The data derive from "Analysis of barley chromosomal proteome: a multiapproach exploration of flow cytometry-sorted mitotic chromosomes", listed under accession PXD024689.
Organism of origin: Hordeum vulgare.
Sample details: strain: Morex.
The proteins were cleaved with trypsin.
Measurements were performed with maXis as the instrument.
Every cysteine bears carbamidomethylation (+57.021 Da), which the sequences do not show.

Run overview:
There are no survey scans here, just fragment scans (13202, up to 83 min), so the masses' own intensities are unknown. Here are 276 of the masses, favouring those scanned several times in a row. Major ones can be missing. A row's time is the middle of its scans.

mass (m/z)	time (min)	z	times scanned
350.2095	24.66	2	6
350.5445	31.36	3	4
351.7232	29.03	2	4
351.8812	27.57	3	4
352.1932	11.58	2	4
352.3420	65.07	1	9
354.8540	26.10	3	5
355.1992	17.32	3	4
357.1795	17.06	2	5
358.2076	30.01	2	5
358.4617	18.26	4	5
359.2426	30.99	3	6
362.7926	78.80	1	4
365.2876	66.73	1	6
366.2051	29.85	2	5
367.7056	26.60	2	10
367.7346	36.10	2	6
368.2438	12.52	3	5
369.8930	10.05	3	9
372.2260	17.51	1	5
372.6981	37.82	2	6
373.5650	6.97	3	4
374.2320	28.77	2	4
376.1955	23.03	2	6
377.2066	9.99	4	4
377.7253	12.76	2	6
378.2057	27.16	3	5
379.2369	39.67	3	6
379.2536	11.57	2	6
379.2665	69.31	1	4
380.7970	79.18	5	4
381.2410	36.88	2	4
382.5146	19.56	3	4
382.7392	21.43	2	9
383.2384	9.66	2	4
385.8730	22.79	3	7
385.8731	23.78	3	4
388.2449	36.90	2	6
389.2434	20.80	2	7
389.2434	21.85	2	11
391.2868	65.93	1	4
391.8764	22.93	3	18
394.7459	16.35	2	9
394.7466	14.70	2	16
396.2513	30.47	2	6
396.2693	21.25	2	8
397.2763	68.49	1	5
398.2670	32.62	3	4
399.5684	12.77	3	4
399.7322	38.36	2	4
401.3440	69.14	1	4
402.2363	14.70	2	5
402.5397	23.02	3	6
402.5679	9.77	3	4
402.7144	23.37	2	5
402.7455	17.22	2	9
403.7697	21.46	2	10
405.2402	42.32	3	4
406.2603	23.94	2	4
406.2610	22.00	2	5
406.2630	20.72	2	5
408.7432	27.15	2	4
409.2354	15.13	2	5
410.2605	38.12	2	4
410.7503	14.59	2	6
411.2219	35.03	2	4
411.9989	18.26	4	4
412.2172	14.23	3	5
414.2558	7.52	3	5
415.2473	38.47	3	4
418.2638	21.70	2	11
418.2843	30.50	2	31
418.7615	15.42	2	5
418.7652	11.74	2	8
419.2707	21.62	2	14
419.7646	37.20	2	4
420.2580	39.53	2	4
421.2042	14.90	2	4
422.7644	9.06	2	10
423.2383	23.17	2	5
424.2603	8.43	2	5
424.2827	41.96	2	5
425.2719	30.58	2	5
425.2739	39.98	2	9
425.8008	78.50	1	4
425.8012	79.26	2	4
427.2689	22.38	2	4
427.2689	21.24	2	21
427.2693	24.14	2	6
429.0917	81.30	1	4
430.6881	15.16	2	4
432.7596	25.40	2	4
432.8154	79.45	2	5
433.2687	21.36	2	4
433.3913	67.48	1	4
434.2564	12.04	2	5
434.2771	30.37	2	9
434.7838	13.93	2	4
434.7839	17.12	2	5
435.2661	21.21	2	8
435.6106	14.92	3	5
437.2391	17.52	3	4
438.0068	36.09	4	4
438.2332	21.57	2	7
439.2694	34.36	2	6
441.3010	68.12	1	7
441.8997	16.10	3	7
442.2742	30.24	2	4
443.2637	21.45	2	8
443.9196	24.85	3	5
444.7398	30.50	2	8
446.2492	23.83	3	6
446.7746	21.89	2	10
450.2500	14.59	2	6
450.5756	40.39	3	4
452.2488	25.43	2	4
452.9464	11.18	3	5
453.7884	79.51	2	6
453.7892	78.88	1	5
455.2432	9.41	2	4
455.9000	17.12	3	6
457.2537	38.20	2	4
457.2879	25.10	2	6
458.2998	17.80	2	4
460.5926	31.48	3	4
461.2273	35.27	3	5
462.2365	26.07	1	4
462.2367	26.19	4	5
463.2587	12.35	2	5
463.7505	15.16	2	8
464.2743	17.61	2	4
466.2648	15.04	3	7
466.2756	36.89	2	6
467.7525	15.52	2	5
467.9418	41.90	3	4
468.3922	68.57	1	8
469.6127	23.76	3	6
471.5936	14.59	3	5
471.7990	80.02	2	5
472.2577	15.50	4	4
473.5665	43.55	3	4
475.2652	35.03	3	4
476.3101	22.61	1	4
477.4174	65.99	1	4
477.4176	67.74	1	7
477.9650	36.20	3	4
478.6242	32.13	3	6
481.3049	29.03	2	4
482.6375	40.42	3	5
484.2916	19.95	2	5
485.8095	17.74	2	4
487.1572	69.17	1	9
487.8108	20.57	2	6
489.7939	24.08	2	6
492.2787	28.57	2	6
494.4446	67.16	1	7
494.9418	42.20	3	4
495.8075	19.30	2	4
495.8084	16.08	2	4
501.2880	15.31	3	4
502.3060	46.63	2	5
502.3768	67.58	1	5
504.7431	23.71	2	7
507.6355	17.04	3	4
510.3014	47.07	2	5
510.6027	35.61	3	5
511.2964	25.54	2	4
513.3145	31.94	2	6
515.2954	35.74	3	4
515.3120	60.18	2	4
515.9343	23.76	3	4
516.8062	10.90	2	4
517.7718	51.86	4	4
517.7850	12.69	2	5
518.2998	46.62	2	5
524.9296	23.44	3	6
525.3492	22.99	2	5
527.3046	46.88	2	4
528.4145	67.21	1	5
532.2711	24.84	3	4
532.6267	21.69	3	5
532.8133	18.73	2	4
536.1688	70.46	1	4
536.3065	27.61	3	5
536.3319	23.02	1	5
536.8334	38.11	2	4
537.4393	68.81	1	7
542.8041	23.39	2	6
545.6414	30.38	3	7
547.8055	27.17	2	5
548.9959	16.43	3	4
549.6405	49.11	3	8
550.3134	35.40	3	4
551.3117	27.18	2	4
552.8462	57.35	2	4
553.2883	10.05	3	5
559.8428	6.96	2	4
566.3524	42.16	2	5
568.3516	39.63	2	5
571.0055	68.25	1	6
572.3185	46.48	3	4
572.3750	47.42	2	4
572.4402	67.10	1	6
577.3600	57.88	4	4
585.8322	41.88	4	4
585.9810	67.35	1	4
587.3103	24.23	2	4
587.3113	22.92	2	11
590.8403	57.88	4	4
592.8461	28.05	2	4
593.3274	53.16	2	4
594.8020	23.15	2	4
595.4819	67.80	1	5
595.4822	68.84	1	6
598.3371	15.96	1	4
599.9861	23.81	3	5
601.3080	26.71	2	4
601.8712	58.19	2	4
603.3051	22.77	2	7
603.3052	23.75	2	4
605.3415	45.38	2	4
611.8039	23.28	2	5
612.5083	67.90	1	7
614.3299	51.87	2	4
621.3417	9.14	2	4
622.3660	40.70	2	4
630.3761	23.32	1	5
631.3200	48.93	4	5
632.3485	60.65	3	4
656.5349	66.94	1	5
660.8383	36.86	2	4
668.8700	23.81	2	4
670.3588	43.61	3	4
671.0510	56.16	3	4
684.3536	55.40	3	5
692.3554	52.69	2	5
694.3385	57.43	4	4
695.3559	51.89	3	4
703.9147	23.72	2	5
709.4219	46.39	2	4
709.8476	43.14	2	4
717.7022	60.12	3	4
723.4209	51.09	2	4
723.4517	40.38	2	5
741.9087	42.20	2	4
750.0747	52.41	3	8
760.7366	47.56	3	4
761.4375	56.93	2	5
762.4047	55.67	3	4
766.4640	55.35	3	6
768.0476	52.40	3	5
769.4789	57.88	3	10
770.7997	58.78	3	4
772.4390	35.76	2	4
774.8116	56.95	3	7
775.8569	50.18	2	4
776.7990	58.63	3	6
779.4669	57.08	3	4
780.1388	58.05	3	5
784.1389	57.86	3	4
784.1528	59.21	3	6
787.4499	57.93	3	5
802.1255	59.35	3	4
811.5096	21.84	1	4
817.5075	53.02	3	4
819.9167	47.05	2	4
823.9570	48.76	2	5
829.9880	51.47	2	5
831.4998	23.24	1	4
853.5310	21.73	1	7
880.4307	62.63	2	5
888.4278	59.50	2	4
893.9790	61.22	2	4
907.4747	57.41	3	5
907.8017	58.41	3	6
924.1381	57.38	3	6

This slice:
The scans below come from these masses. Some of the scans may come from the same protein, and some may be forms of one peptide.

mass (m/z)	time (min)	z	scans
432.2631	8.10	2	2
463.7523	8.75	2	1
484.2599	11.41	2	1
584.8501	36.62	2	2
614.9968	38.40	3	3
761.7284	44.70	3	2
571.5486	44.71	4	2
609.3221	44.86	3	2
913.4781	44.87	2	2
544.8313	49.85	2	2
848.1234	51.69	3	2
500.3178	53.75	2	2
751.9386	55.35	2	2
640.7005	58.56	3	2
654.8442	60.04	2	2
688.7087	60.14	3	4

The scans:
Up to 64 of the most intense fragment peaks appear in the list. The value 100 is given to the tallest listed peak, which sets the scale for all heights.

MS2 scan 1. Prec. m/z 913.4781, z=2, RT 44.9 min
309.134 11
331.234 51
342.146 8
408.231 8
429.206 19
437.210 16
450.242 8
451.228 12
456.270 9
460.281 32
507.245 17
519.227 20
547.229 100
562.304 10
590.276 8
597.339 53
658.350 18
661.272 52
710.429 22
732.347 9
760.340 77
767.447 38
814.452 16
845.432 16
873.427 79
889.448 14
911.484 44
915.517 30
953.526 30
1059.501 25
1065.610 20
Peak assignments: 309.134 (GHN internal), 331.234 (y3), 437.210 (b9²⁺), 460.281 (y4), 547.229 (b6), 597.339 (y5), 661.272 (b7), 710.429 (y6), 732.347 (a8), 760.340 (b8), 767.447 (y7), 814.452 (y15²⁺), 845.432 (a9), 873.427 (b9), 953.526 (y8), 1059.501 (b10)
Candidate sequences:
- (-17.03)-QSPGGHNVIWGLHEAIK [confident, 99%]

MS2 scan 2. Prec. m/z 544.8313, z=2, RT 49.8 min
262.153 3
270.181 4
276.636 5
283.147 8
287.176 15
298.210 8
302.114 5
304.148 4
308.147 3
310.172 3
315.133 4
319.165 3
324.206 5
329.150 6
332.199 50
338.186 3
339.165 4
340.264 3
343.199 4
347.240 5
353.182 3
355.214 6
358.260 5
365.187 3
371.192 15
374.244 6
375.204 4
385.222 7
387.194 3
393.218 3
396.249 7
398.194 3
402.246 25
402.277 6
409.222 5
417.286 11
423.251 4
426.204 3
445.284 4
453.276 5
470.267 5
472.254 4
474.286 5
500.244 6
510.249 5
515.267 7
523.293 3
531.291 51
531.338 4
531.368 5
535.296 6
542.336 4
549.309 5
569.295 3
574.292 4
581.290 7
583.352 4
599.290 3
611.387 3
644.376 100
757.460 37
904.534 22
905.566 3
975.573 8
Peak assignments: 332.199 (b3), 353.182 (LEQ-H2O internal), 371.192 (LEQ internal), 374.244 (FIL internal), 385.222 (y3-NH3), 402.246 (y3), 417.286 (a4), 445.284 (b4), 470.267 (LEQV internal), 531.291 (y4), 644.376 (y5), 757.460 (y6), 904.534 (y7), 975.573 (y8)
Candidate sequences:
- LAFILEQVR [confident, 99%]

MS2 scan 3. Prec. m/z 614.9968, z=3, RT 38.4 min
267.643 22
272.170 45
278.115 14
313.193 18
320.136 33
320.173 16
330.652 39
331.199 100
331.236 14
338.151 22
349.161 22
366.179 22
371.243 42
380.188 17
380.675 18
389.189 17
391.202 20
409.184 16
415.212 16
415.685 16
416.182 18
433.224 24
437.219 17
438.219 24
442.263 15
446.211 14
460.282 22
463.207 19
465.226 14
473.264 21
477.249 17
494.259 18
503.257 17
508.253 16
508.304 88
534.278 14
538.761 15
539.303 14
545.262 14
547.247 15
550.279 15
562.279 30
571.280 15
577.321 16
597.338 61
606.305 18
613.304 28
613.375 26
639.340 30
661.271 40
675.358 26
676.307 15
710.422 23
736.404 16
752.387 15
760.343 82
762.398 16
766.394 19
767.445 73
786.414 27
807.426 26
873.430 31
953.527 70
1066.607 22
Compared with scan 1, the neutral mass is about 17.03 Da heavier. The peaks in common include that scan's y3, y4, y5, y6, y7 and y8.
Peak assignments: 320.136 (HEA-H2O internal), 330.652 (b7-H2O²⁺), 331.236 (y3), 338.151 (HEA internal), 349.161 (PGGH internal), 380.188 (b8-H2O²⁺), 380.675 (b8-NH3²⁺), 389.189 (b8²⁺), 409.184 (b5-H2O), 437.219 (b9-NH3²⁺), 442.263 (y4-H2O), 460.282 (y4), 463.207 (PGGHN internal), 562.279 (PGGHNV internal), 597.338 (y5), 661.271 (b7-NH3), 710.422 (y6), 760.343 (b8-NH3), 767.445 (y7), 873.430 (b9-NH3), 953.527 (y8), 1066.607 (y9)
Candidate sequences:
- QSPGGHNVIWGLHEAIK [probable, 90%]

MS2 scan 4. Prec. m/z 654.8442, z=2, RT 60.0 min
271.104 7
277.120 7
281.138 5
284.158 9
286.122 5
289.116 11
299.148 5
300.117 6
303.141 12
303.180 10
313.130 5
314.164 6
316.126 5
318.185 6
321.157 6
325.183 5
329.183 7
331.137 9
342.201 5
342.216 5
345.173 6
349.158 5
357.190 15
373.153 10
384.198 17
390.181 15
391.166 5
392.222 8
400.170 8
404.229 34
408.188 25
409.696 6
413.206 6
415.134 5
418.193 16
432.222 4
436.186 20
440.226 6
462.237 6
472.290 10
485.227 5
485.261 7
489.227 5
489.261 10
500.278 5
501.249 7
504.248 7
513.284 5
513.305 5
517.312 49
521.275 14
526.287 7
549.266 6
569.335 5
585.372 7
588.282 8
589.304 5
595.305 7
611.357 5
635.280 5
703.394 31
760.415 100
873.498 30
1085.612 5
Peak assignments: 271.104 (b4-H2O), 289.116 (b4), 303.180 (y3), 318.185 (GFL internal), 404.229 (y4), 408.188 (a5), 436.186 (b5), 517.312 (y5), 521.275 (a6), 549.266 (b6), 588.282 (b7-H2O), 703.394 (y6), 760.415 (y7), 873.498 (y8)
Candidate sequences:
- SSGGFLGWLTGAR [confident, 99%]

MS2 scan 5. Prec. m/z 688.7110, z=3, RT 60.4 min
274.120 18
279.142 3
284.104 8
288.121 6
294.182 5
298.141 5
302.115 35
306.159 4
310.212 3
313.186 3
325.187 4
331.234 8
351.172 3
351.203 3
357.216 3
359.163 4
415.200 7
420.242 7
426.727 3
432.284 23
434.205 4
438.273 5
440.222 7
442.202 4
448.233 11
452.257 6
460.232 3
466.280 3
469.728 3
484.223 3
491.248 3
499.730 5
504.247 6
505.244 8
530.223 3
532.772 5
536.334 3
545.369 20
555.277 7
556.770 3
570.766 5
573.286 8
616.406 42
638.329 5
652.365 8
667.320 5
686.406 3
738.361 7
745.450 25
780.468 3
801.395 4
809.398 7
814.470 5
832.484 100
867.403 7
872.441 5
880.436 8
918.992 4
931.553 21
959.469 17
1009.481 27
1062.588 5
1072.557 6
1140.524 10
Peak assignments: 294.182 (y2), 325.187 (b3), 438.273 (b4), 452.257 (y4), 652.365 (y6), 780.468 (y7), 918.992 (y16²⁺)
Candidate sequences:
- LNPLVNEFDEIKSISAFK [probable, 90%]
Probably mixed in: DWLSAYWTGFK/2 at m/z 687.34, with 302.115 (b2), 351.203 (y3), 415.200 (b3), 638.329 (y5), 801.395 (y6), 959.469 (y8)

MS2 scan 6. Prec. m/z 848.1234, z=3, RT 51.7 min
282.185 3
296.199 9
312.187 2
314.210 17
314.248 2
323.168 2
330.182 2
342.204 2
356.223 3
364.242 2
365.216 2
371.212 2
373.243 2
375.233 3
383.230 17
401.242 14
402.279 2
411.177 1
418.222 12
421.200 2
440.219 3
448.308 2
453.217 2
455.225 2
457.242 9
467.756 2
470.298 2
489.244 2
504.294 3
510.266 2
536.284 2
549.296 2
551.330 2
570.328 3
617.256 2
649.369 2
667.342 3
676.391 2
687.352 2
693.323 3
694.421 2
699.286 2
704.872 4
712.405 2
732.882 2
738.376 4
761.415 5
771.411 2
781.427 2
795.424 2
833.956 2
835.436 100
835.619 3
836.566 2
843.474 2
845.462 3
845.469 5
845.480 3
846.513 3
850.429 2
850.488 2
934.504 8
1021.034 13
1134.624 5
Peak assignments: 296.199 (b3-H2O), 314.210 (b3), 375.233 (y3), 383.230 (b4-H2O), 401.242 (b4), 418.222 (y7²⁺), 467.756 (y8²⁺), 667.342 (y5), 694.421 (b7-H2O), 704.872 (b14²⁺), 738.376 (y6), 761.415 (b15²⁺), 771.411 (y14²⁺), 835.436 (y7), 843.474 (b8), 845.462 (b17-H2O²⁺), 934.504 (y8), 1134.624 (y10)
Candidate sequences:
- IISSPLTMASHGNVLSVPAYETVR [probable, 90%]

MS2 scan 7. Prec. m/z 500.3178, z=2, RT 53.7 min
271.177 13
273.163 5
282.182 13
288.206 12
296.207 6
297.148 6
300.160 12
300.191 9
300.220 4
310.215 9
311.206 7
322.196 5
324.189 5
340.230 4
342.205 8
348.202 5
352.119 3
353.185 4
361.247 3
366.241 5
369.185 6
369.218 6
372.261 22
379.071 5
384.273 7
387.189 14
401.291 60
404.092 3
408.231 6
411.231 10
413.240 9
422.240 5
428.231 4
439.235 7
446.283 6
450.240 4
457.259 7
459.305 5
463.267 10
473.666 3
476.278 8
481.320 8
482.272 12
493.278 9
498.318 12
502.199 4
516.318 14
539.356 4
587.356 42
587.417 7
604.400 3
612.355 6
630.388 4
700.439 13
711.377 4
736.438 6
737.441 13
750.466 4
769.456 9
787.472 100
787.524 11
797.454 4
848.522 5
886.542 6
Peak assignments: 271.177 (y2-NH3), 282.182 (b3-H2O), 288.206 (y2), 300.160 (IAD internal), 300.191 (b3), 342.205 (y6-NH3²⁺), 387.189 (SIAD internal), 401.291 (y3), 413.240 (IADL internal), 516.318 (y4), 587.356 (y5), 700.439 (y6), 769.456 (y7-H2O), 787.472 (y7), 886.542 (y8)
Candidate sequences:
- IVSIADLIR [confident, 99%]

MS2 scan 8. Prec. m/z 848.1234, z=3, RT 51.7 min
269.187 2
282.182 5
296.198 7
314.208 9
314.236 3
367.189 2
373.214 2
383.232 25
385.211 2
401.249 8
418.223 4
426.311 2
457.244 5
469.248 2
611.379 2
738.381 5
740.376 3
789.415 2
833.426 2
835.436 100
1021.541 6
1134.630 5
The same precursor as scan 6 and at about the same time. Recurring here: that scan's b3, b4, y6, y7, y7²⁺ and y10.
Peak assignments: 296.198 (b3-H2O), 314.208 (b3), 383.232 (b4-H2O), 385.211 (ISSP internal), 401.249 (b4), 418.223 (y7²⁺), 611.379 (b6), 738.381 (y6), 835.436 (y7), 1021.541 (y9), 1134.630 (y10)
Candidate sequences:
- IISSPLTMASHGNVLSVPAYETVR [probable, 90%]

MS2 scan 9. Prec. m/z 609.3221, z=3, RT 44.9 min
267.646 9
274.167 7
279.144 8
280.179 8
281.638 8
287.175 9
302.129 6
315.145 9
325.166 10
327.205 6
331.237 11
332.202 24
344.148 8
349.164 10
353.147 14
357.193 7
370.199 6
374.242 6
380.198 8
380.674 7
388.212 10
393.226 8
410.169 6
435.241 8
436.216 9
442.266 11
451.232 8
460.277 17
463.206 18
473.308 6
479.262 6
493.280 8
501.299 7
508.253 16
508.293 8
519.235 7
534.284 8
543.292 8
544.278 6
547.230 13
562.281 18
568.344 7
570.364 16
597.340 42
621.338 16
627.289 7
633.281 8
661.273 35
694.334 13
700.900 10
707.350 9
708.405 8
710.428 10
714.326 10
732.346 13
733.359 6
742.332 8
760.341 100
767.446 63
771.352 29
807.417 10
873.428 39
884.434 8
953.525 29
The same neutral mass as scan 1, in a different charge state and at about the same time. Recurring here: that scan's b8, b9, y3, y4, y5, y6, y7 and y8.
Peak assignments: 327.205 (NVI internal), 331.237 (y3), 349.164 (PGGH internal), 353.147 (b4), 357.193 (IWG internal), 380.198 (LHE internal), 380.674 (b8²⁺), 410.169 (b5), 442.266 (y4-H2O), 451.232 (LHEA internal), 460.277 (y4), 463.206 (PGGHN internal), 519.235 (a6), 547.230 (b6), 562.281 (PGGHNV internal), 597.340 (y5), 633.281 (a7), 661.273 (b7), 710.428 (y6), 732.346 (a8), 742.332 (b8-H2O), 760.341 (b8), 767.446 (y7), 873.428 (b9), 953.525 (y8)
Candidate sequences:
- (-17.03)-QSPGGHNVIWGLHEAIK [confident, 99%]

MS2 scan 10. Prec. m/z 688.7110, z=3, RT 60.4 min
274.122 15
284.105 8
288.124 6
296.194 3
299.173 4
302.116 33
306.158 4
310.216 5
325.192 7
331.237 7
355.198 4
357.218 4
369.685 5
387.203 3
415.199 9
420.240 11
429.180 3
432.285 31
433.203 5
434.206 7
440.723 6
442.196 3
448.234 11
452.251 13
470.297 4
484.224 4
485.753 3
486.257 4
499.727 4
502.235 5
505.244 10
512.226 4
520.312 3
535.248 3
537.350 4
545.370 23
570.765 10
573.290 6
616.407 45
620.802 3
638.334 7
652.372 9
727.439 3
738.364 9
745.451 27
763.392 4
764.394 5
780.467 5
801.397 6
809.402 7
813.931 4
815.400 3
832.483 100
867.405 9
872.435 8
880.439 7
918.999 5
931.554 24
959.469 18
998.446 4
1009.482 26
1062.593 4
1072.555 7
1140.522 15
The same precursor as scan 5 and at about the same time. Recurring here: that scan's b3, y4, y6, y7 and y16²⁺.
Peak assignments: 325.192 (b3), 452.251 (y4), 520.312 (b5-NH3), 537.350 (b5), 652.372 (y6), 764.394 (y13²⁺), 780.467 (y7), 813.931 (y14²⁺), 918.999 (y16²⁺)
Candidate sequences:
- LNPLVNEFDEIKSISAFK [probable, 90%]
Probably mixed in: DWLSAYWTGFK/2 at m/z 687.34, with 302.116 (b2), 415.199 (b3), 502.235 (b4), 638.334 (y5), 801.397 (y6), 872.435 (y7), 959.469 (y8), 1072.555 (y9)

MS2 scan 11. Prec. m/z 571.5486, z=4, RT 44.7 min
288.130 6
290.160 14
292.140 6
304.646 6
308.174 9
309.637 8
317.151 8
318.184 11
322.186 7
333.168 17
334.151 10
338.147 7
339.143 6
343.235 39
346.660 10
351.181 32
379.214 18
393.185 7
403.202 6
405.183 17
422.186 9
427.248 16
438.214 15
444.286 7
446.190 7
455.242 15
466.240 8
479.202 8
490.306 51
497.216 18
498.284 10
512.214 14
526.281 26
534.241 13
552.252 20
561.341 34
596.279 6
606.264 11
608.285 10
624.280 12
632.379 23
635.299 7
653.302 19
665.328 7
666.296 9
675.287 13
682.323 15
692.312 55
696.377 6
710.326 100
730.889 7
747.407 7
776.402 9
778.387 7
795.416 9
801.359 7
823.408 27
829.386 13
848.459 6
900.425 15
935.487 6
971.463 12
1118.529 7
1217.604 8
Peak assignments: 308.174 (GIH internal), 318.184 (GIF internal), 322.186 (IHA internal), 333.168 (b3-H2O), 334.151 (b3-NH3), 339.143 (HSN internal), 343.235 (y3), 346.660 (b7-H2O²⁺), 351.181 (b3), 403.202 (b8-H2O²⁺), 438.214 (b4), 455.242 (FGIH internal), 490.306 (y4), 534.241 (b5-H2O), 552.252 (b5), 561.341 (y5), 632.379 (y6), 635.299 (b6-H2O), 653.302 (b6), 692.312 (b7-H2O), 710.326 (b7), 730.889 (y14²⁺), 747.407 (y7), 795.416 (a8), 823.408 (b8), 848.459 (y8), 935.487 (y9)
Candidate sequences:
- NVHSNTGIFGIHASTDAAFVPK [confident, 98%]

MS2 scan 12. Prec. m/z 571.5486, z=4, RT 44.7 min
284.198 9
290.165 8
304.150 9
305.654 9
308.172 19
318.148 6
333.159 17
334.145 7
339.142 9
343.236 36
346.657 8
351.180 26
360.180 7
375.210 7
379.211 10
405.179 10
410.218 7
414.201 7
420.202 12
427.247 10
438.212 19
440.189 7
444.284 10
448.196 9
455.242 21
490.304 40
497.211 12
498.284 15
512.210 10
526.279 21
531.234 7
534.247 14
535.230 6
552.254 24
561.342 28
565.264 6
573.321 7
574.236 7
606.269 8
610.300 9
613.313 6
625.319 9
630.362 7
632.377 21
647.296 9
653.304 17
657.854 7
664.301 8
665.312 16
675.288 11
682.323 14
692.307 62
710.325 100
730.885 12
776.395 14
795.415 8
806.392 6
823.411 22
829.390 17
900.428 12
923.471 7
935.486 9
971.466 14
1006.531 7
The same precursor as scan 11 and at about the same time. Recurring here: scan 11's b7, b8, y3, y4, y5, y6, y9 and y14²⁺.
Peak assignments: 308.172 (GIH internal), 318.148 (b6-H2O²⁺), 339.142 (HSN internal), 343.236 (y3), 346.657 (b7-H2O²⁺), 351.180 (b3), 379.211 (GIHA internal), 405.179 (DAAF internal), 410.218 (a4), 420.202 (b4-H2O), 438.212 (b4), 440.189 (HSNT internal), 455.242 (FGIH internal), 490.304 (y4), 534.247 (b5-H2O), 535.230 (b5-NH3), 552.254 (b5), 561.342 (y5), 632.377 (y6), 653.304 (b6), 710.325 (b7), 730.885 (y14²⁺), 795.415 (a8), 823.411 (b8), 935.486 (y9), 1006.531 (y10)
Candidate sequences:
- NVHSNTGIFGIHASTDAAFVPK [confident, 98%]

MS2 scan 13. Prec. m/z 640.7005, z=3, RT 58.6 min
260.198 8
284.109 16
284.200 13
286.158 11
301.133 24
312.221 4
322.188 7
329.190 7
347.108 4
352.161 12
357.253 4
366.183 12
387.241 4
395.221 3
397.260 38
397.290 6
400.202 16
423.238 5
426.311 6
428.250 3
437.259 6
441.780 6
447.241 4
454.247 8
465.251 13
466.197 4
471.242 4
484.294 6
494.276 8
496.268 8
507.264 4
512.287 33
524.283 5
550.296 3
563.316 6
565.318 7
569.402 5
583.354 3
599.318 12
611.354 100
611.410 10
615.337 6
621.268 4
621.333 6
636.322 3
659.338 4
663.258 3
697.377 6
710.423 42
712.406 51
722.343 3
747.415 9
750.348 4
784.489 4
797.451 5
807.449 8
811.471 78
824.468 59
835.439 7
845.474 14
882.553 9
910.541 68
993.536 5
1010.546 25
Peak assignments: 260.198 (y2), 286.158 (VW internal), 301.133 (WN internal), 352.161 (VDH internal), 397.260 (y3), 400.202 (VWN internal), 465.251 (VDHL internal), 484.294 (b4), 494.276 (y4-H2O), 512.287 (y4), 611.354 (y5), 710.423 (y6), 712.406 (b6), 807.449 (y7-NH3), 811.471 (b7), 824.468 (y7), 910.541 (b8), 1010.546 (y8)
Candidate sequences:
- IVDRLDVVWNVVDHLK [confident, 99%]

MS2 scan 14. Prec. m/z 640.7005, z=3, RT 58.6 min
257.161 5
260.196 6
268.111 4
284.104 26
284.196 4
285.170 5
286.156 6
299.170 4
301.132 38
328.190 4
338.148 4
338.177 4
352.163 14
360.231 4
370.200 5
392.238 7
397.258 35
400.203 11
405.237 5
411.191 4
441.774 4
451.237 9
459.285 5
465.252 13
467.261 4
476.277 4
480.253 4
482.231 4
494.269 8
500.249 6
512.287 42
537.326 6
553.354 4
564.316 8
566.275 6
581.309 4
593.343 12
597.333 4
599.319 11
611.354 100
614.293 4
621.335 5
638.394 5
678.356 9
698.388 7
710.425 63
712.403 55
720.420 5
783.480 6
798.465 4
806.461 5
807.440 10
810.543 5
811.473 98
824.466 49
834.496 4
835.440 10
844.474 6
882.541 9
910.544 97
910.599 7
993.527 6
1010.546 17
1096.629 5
The same precursor as scan 13 and at about the same time. Shared peaks include that scan's b8, y2, y3, y4, y5, y6, y7 and y8.
Peak assignments: 260.196 (y2), 286.156 (VW internal), 301.132 (WN internal), 328.190 (b3), 352.163 (VDH internal), 397.258 (y3), 400.203 (VWN internal), 465.252 (VDHL internal), 467.261 (b4-NH3), 494.269 (y4-H2O), 500.249 (DRLD internal), 512.287 (y4), 593.343 (y5-H2O), 611.354 (y5), 710.425 (y6), 712.403 (b6), 783.480 (a7), 806.461 (y7-H2O), 807.440 (y7-NH3), 811.473 (b7), 824.466 (y7), 882.541 (a8), 910.544 (b8), 993.527 (y8-NH3), 1010.546 (y8), 1096.629 (b9)
Candidate sequences:
- IVDRLDVVWNVVDHLK [confident, 99%]

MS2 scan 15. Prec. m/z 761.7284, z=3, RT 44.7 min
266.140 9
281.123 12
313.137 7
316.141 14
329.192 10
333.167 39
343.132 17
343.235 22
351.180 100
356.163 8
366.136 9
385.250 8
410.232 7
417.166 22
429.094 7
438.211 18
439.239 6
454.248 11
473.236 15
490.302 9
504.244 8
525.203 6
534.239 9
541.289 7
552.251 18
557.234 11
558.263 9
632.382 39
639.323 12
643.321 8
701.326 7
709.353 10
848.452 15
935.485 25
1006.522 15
The same neutral mass as scan 11, at another charge and at about the same time. The peaks in common include that scan's b3, b4, b5, y3, y4, y6, y8 and y9.
Peak assignments: 333.167 (b3-H2O), 343.235 (y3), 351.180 (b3), 438.211 (b4), 490.302 (y4), 534.239 (b5-H2O), 552.251 (b5), 632.382 (y6), 639.323 (b12²⁺), 709.353 (b14-H2O²⁺), 848.452 (y8), 935.485 (y9), 1006.522 (y10)
Candidate sequences:
- NVHSNTGIFGIHASTDAAFVPK [probable, 90%]

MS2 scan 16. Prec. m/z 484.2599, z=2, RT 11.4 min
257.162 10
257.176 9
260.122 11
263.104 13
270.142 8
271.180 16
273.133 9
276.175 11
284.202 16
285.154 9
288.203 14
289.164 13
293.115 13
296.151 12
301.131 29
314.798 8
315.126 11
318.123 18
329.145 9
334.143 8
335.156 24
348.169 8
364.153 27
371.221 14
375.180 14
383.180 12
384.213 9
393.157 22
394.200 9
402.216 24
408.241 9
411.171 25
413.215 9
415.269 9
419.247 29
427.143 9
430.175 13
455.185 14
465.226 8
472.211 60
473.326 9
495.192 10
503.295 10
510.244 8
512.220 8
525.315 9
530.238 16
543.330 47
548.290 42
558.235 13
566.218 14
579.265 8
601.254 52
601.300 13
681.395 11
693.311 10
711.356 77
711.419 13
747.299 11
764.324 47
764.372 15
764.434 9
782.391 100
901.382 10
Peak assignments: 257.162 (b3), 271.180 (y2-NH3), 288.203 (y2), 364.153 (AYE internal), 402.216 (b4-H2O), 419.247 (y3), 495.192 (AYEM internal), 548.290 (y4), 711.356 (y5), 764.372 (y6-H2O), 782.391 (y6)
Candidate sequences:
- GKAYEMLR [confident, 99%]
Probably mixed in: MFDASHYEHCR/3 at m/z 484.87, with 472.211 (y3), 601.254 (y4), 764.324 (y5), 901.382 (y6)

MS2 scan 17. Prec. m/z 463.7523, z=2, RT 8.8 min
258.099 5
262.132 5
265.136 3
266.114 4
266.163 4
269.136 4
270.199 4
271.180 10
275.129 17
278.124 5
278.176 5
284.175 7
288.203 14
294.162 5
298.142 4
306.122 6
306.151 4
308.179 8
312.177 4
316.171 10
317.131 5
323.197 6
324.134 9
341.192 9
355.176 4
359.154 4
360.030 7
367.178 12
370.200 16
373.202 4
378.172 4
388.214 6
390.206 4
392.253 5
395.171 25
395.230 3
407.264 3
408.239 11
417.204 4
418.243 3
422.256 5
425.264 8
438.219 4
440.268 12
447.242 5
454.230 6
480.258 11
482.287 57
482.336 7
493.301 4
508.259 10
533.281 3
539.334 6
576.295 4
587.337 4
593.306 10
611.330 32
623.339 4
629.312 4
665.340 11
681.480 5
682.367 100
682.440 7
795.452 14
Peak assignments: 271.180 (y2-NH3), 288.203 (y2), 306.122 (EGH-H2O internal), 316.171 (b3), 324.134 (EGH internal), 395.171 (AEGH internal), 408.239 (y3-NH3), 425.264 (y3), 482.287 (y4), 611.330 (y5), 665.340 (y6-NH3), 682.367 (y6), 795.452 (y7)
Candidate sequences:
- MLAEGHLR [confident, 99%]

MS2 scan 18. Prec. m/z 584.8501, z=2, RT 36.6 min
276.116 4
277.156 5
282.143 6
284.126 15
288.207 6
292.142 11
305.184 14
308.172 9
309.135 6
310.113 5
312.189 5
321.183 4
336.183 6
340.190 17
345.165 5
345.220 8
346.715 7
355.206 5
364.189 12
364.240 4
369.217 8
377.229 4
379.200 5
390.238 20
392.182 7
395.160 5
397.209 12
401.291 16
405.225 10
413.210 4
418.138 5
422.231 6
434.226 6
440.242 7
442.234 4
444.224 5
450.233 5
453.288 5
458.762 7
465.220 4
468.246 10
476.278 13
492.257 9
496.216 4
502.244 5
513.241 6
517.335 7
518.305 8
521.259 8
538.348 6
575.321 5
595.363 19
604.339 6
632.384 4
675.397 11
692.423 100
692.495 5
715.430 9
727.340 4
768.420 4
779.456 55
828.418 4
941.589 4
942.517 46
Peak assignments: 277.156 (LY internal), 288.207 (y2), 292.142 (PGH internal), 308.172 (GHL internal), 346.715 (y6²⁺), 364.189 (LYS internal), 390.238 (b3), 401.291 (y3), 405.225 (PGHL internal), 538.348 (y4), 595.363 (y5), 675.397 (y6-NH3), 692.423 (y6), 779.456 (y7), 942.517 (y8)
Candidate sequences:
- LLYSPGHLLR [confident, 99%]
Probably mixed in: LVLPGELAKHAVSEGTK/3 at m/z 583.67, with 305.184 (y3), 434.226 (y4), 521.259 (y5), 828.418 (y8)

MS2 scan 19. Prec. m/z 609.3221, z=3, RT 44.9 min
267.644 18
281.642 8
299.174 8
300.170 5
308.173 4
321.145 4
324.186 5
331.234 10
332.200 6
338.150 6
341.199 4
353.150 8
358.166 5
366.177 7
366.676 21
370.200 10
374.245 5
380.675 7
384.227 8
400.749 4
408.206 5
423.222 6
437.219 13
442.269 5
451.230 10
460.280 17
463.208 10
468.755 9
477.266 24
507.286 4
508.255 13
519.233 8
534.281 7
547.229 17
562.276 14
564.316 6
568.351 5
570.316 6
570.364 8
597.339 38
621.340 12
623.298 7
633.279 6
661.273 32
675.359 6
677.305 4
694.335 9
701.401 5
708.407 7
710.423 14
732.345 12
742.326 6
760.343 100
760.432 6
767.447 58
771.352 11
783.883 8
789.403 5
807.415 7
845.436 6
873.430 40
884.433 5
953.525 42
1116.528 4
The same precursor as scan 9 and at about the same time. Shared peaks include scan 9's b8²⁺, b9, y3, y4, y5, y6, y7 and y8.
Peak assignments: 299.174 (y5²⁺), 308.173 (GLH internal), 331.234 (y3), 338.150 (HEA internal), 353.150 (b4), 380.675 (b8²⁺), 384.227 (y7²⁺), 437.219 (b9²⁺), 442.269 (y4-H2O), 451.230 (LHEA internal), 460.280 (y4), 463.208 (PGGHN internal), 468.755 (y8-NH3²⁺), 477.266 (y8²⁺), 519.233 (a6), 547.229 (b6), 562.276 (PGGHNV internal), 597.339 (y5), 633.279 (a7), 661.273 (b7), 710.423 (y6), 732.345 (a8), 742.326 (b8-H2O), 760.343 (b8), 767.447 (y7), 783.883 (b15²⁺), 845.436 (a9), 873.430 (b9), 953.525 (y8), 1116.528 (b11)
Candidate sequences:
- (-17.03)-QSPGGHNVIWGLHEAIK [confident, 99%]

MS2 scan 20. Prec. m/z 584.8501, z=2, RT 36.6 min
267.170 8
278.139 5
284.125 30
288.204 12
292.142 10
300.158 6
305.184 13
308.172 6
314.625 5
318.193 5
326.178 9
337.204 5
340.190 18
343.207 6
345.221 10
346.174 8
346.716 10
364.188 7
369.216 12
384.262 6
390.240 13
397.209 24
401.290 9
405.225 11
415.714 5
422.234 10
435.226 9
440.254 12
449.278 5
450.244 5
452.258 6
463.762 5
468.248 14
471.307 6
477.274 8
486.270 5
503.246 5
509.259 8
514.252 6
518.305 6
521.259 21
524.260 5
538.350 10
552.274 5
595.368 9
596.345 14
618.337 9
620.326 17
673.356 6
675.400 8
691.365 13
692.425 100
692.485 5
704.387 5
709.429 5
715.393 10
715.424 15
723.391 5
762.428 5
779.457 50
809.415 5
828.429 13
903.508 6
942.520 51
The same precursor as scan 18 and at about the same time. Recurring here: that scan's y2, y3, y4, y5, y6, y6²⁺, y7 and y8.
Peak assignments: 288.204 (y2), 292.142 (PGH internal), 308.172 (GHL internal), 346.716 (y6²⁺), 364.188 (LYS internal), 384.262 (y3-NH3), 390.240 (b3), 401.290 (y3), 405.225 (PGHL internal), 449.278 (a4), 477.274 (b4), 538.350 (y4), 595.368 (y5), 675.400 (y6-NH3), 692.425 (y6), 762.428 (y7-NH3), 779.457 (y7), 942.520 (y8)
Candidate sequences:
- LLYSPGHLLR [confident, 99%]
Probably mixed in: LVLPGELAKHAVSEGTK/3 at m/z 583.67, with 305.184 (y3), 521.259 (y5), 620.326 (y6), 691.365 (y7), 828.429 (y8)

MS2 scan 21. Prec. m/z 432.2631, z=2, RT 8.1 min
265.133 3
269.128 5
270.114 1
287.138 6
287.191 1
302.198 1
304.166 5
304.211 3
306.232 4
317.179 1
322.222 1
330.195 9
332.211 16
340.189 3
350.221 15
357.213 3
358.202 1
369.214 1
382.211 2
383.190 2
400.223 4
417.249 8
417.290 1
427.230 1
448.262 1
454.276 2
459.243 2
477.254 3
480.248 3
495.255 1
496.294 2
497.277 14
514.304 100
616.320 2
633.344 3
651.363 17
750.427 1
Peak assignments: 287.138 (y2-NH3), 304.166 (y2), 317.179 (y5-H2O²⁺), 322.222 (a3), 332.211 (b3-H2O), 340.189 (PLE internal), 350.221 (b3), 400.223 (y3-NH3), 417.249 (y3), 496.294 (y4-H2O), 497.277 (y4-NH3), 514.304 (y4), 633.344 (y5-H2O), 651.363 (y5), 750.427 (y6)
Candidate sequences:
- LVHPLER [confident, 99%]

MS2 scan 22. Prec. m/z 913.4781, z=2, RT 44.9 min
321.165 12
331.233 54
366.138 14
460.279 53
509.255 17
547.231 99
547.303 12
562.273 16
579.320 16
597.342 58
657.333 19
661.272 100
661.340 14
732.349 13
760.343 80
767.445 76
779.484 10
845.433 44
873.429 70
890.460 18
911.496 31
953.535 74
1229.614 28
The same precursor as scan 1 and at about the same time. The peaks in common include that scan's b7, b8, b9, y3, y4, y5, y7 and y8.
Peak assignments: 331.233 (y3), 460.279 (y4), 547.231 (b6), 562.273 (PGGHNV internal), 579.320 (y5-H2O), 597.342 (y5), 661.272 (b7), 732.349 (a8), 760.343 (b8), 767.445 (y7), 845.433 (a9), 873.429 (b9), 953.535 (y8), 1229.614 (b12)
Candidate sequences:
- (-17.03)-QSPGGHNVIWGLHEAIK [confident, 99%]

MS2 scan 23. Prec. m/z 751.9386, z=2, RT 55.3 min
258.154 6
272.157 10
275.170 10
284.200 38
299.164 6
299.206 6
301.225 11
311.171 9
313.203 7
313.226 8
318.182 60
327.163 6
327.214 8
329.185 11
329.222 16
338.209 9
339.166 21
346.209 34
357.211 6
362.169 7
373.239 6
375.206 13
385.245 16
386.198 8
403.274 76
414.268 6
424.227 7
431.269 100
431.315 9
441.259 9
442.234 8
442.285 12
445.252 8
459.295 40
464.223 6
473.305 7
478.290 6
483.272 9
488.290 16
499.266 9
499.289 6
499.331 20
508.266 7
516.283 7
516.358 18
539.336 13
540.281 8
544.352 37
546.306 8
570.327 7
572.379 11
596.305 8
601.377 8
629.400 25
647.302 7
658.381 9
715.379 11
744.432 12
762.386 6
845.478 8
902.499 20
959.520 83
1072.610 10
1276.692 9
Peak assignments: 275.170 (y2), 284.200 (b3), 318.182 (IGF internal), 329.185 (y3-NH3), 346.209 (y3), 375.206 (GFLG internal), 403.274 (a4), 431.269 (b4), 459.295 (y4), 516.358 (a5), 544.352 (b5), 572.379 (y5), 601.377 (b6), 629.400 (y6), 744.432 (y7), 845.478 (y8), 902.499 (y9), 959.520 (y10), 1072.610 (y11), 1276.692 (y13)
Candidate sequences:
- LIGFLGGTDGLLAQK [confident, 99%]

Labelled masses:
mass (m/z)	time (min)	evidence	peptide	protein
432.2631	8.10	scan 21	LVHPLER	oligopeptidase A (A0A8I6Y9I1)
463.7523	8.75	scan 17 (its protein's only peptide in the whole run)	MLAEGHLR	MI domain-containing protein (A0A8I6XF19) (rests on one peptide)
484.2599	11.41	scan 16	GKAYEMLR	Pyrophosphate--fructose 6-phosphate 1-phosphotransferase subunit alpha (F2DCT3)
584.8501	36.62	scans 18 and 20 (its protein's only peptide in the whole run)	LLYSPGHLLR	Predicted protein (F2CPQ3) (rests on one peptide)
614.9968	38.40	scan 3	QSPGGHNVIWGLHEAIK	Pyrophosphate--fructose 6-phosphate 1-phosphotransferase subunit alpha (F2DCT3)
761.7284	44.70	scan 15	NVHSNTGIFGIHASTDAAFVPK	Mitochondrial-processing peptidase subunit alpha (A0A8I6WPR8)
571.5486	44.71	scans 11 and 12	NVHSNTGIFGIHASTDAAFVPK	Mitochondrial-processing peptidase subunit alpha (A0A8I6WPR8)
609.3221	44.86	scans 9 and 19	(-17.03)-QSPGGHNVIWGLHEAIK	Pyrophosphate--fructose 6-phosphate 1-phosphotransferase subunit alpha (F2DCT3)
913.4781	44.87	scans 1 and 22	(-17.03)-QSPGGHNVIWGLHEAIK	Pyrophosphate--fructose 6-phosphate 1-phosphotransferase subunit alpha (F2DCT3)
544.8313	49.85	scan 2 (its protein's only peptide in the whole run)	LAFILEQVR	PCI domain-containing protein (A0A8I6Y8C3) (rests on one peptide)
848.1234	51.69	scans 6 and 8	IISSPLTMASHGNVLSVPAYETVR	Mitochondrial-processing peptidase subunit alpha (A0A8I6WPR8)
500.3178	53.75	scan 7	IVSIADLIR	GTP cyclohydrolase II domain-containing protein (M0XFQ8)
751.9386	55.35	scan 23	LIGFLGGTDGLLAQK	Pyrophosphate--fructose 6-phosphate 1-phosphotransferase subunit alpha (F2DCT3)
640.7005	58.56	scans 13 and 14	IVDRLDVVWNVVDHLK	oligopeptidase A (A0A8I6Y9I1)
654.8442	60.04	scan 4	SSGGFLGWLTGAR	Mitochondrial-processing peptidase subunit alpha (A0A8I6WPR8)
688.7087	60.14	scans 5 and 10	LNPLVNEFDEIKSISAFK	Mitochondrial-processing peptidase subunit alpha (A0A8I6WPR8)

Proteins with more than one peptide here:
- Scans 1, 3, 9, 16, 19, 22 and 23: 3 peptides of Pyrophosphate--fructose 6-phosphate 1-phosphotransferase subunit alpha (LOC123401179, F2DCT3). These scans cover residues 97-113, 121-135 and 516-523 of its 616 residues.
- Scans 4, 5, 6, 8, 10, 11, 12 and 15: 4 peptides of Mitochondrial-processing peptidase subunit alpha (LOC123442902, A0A8I6WPR8). These scans cover residues 36-48, 354-393 and 476-499 of its 505 residues.
- Scans 13, 14 and 21: 2 peptides of oligopeptidase A (LOC123401137, A0A8I6Y9I1). These scans cover residues 147-169 of its 790 residues.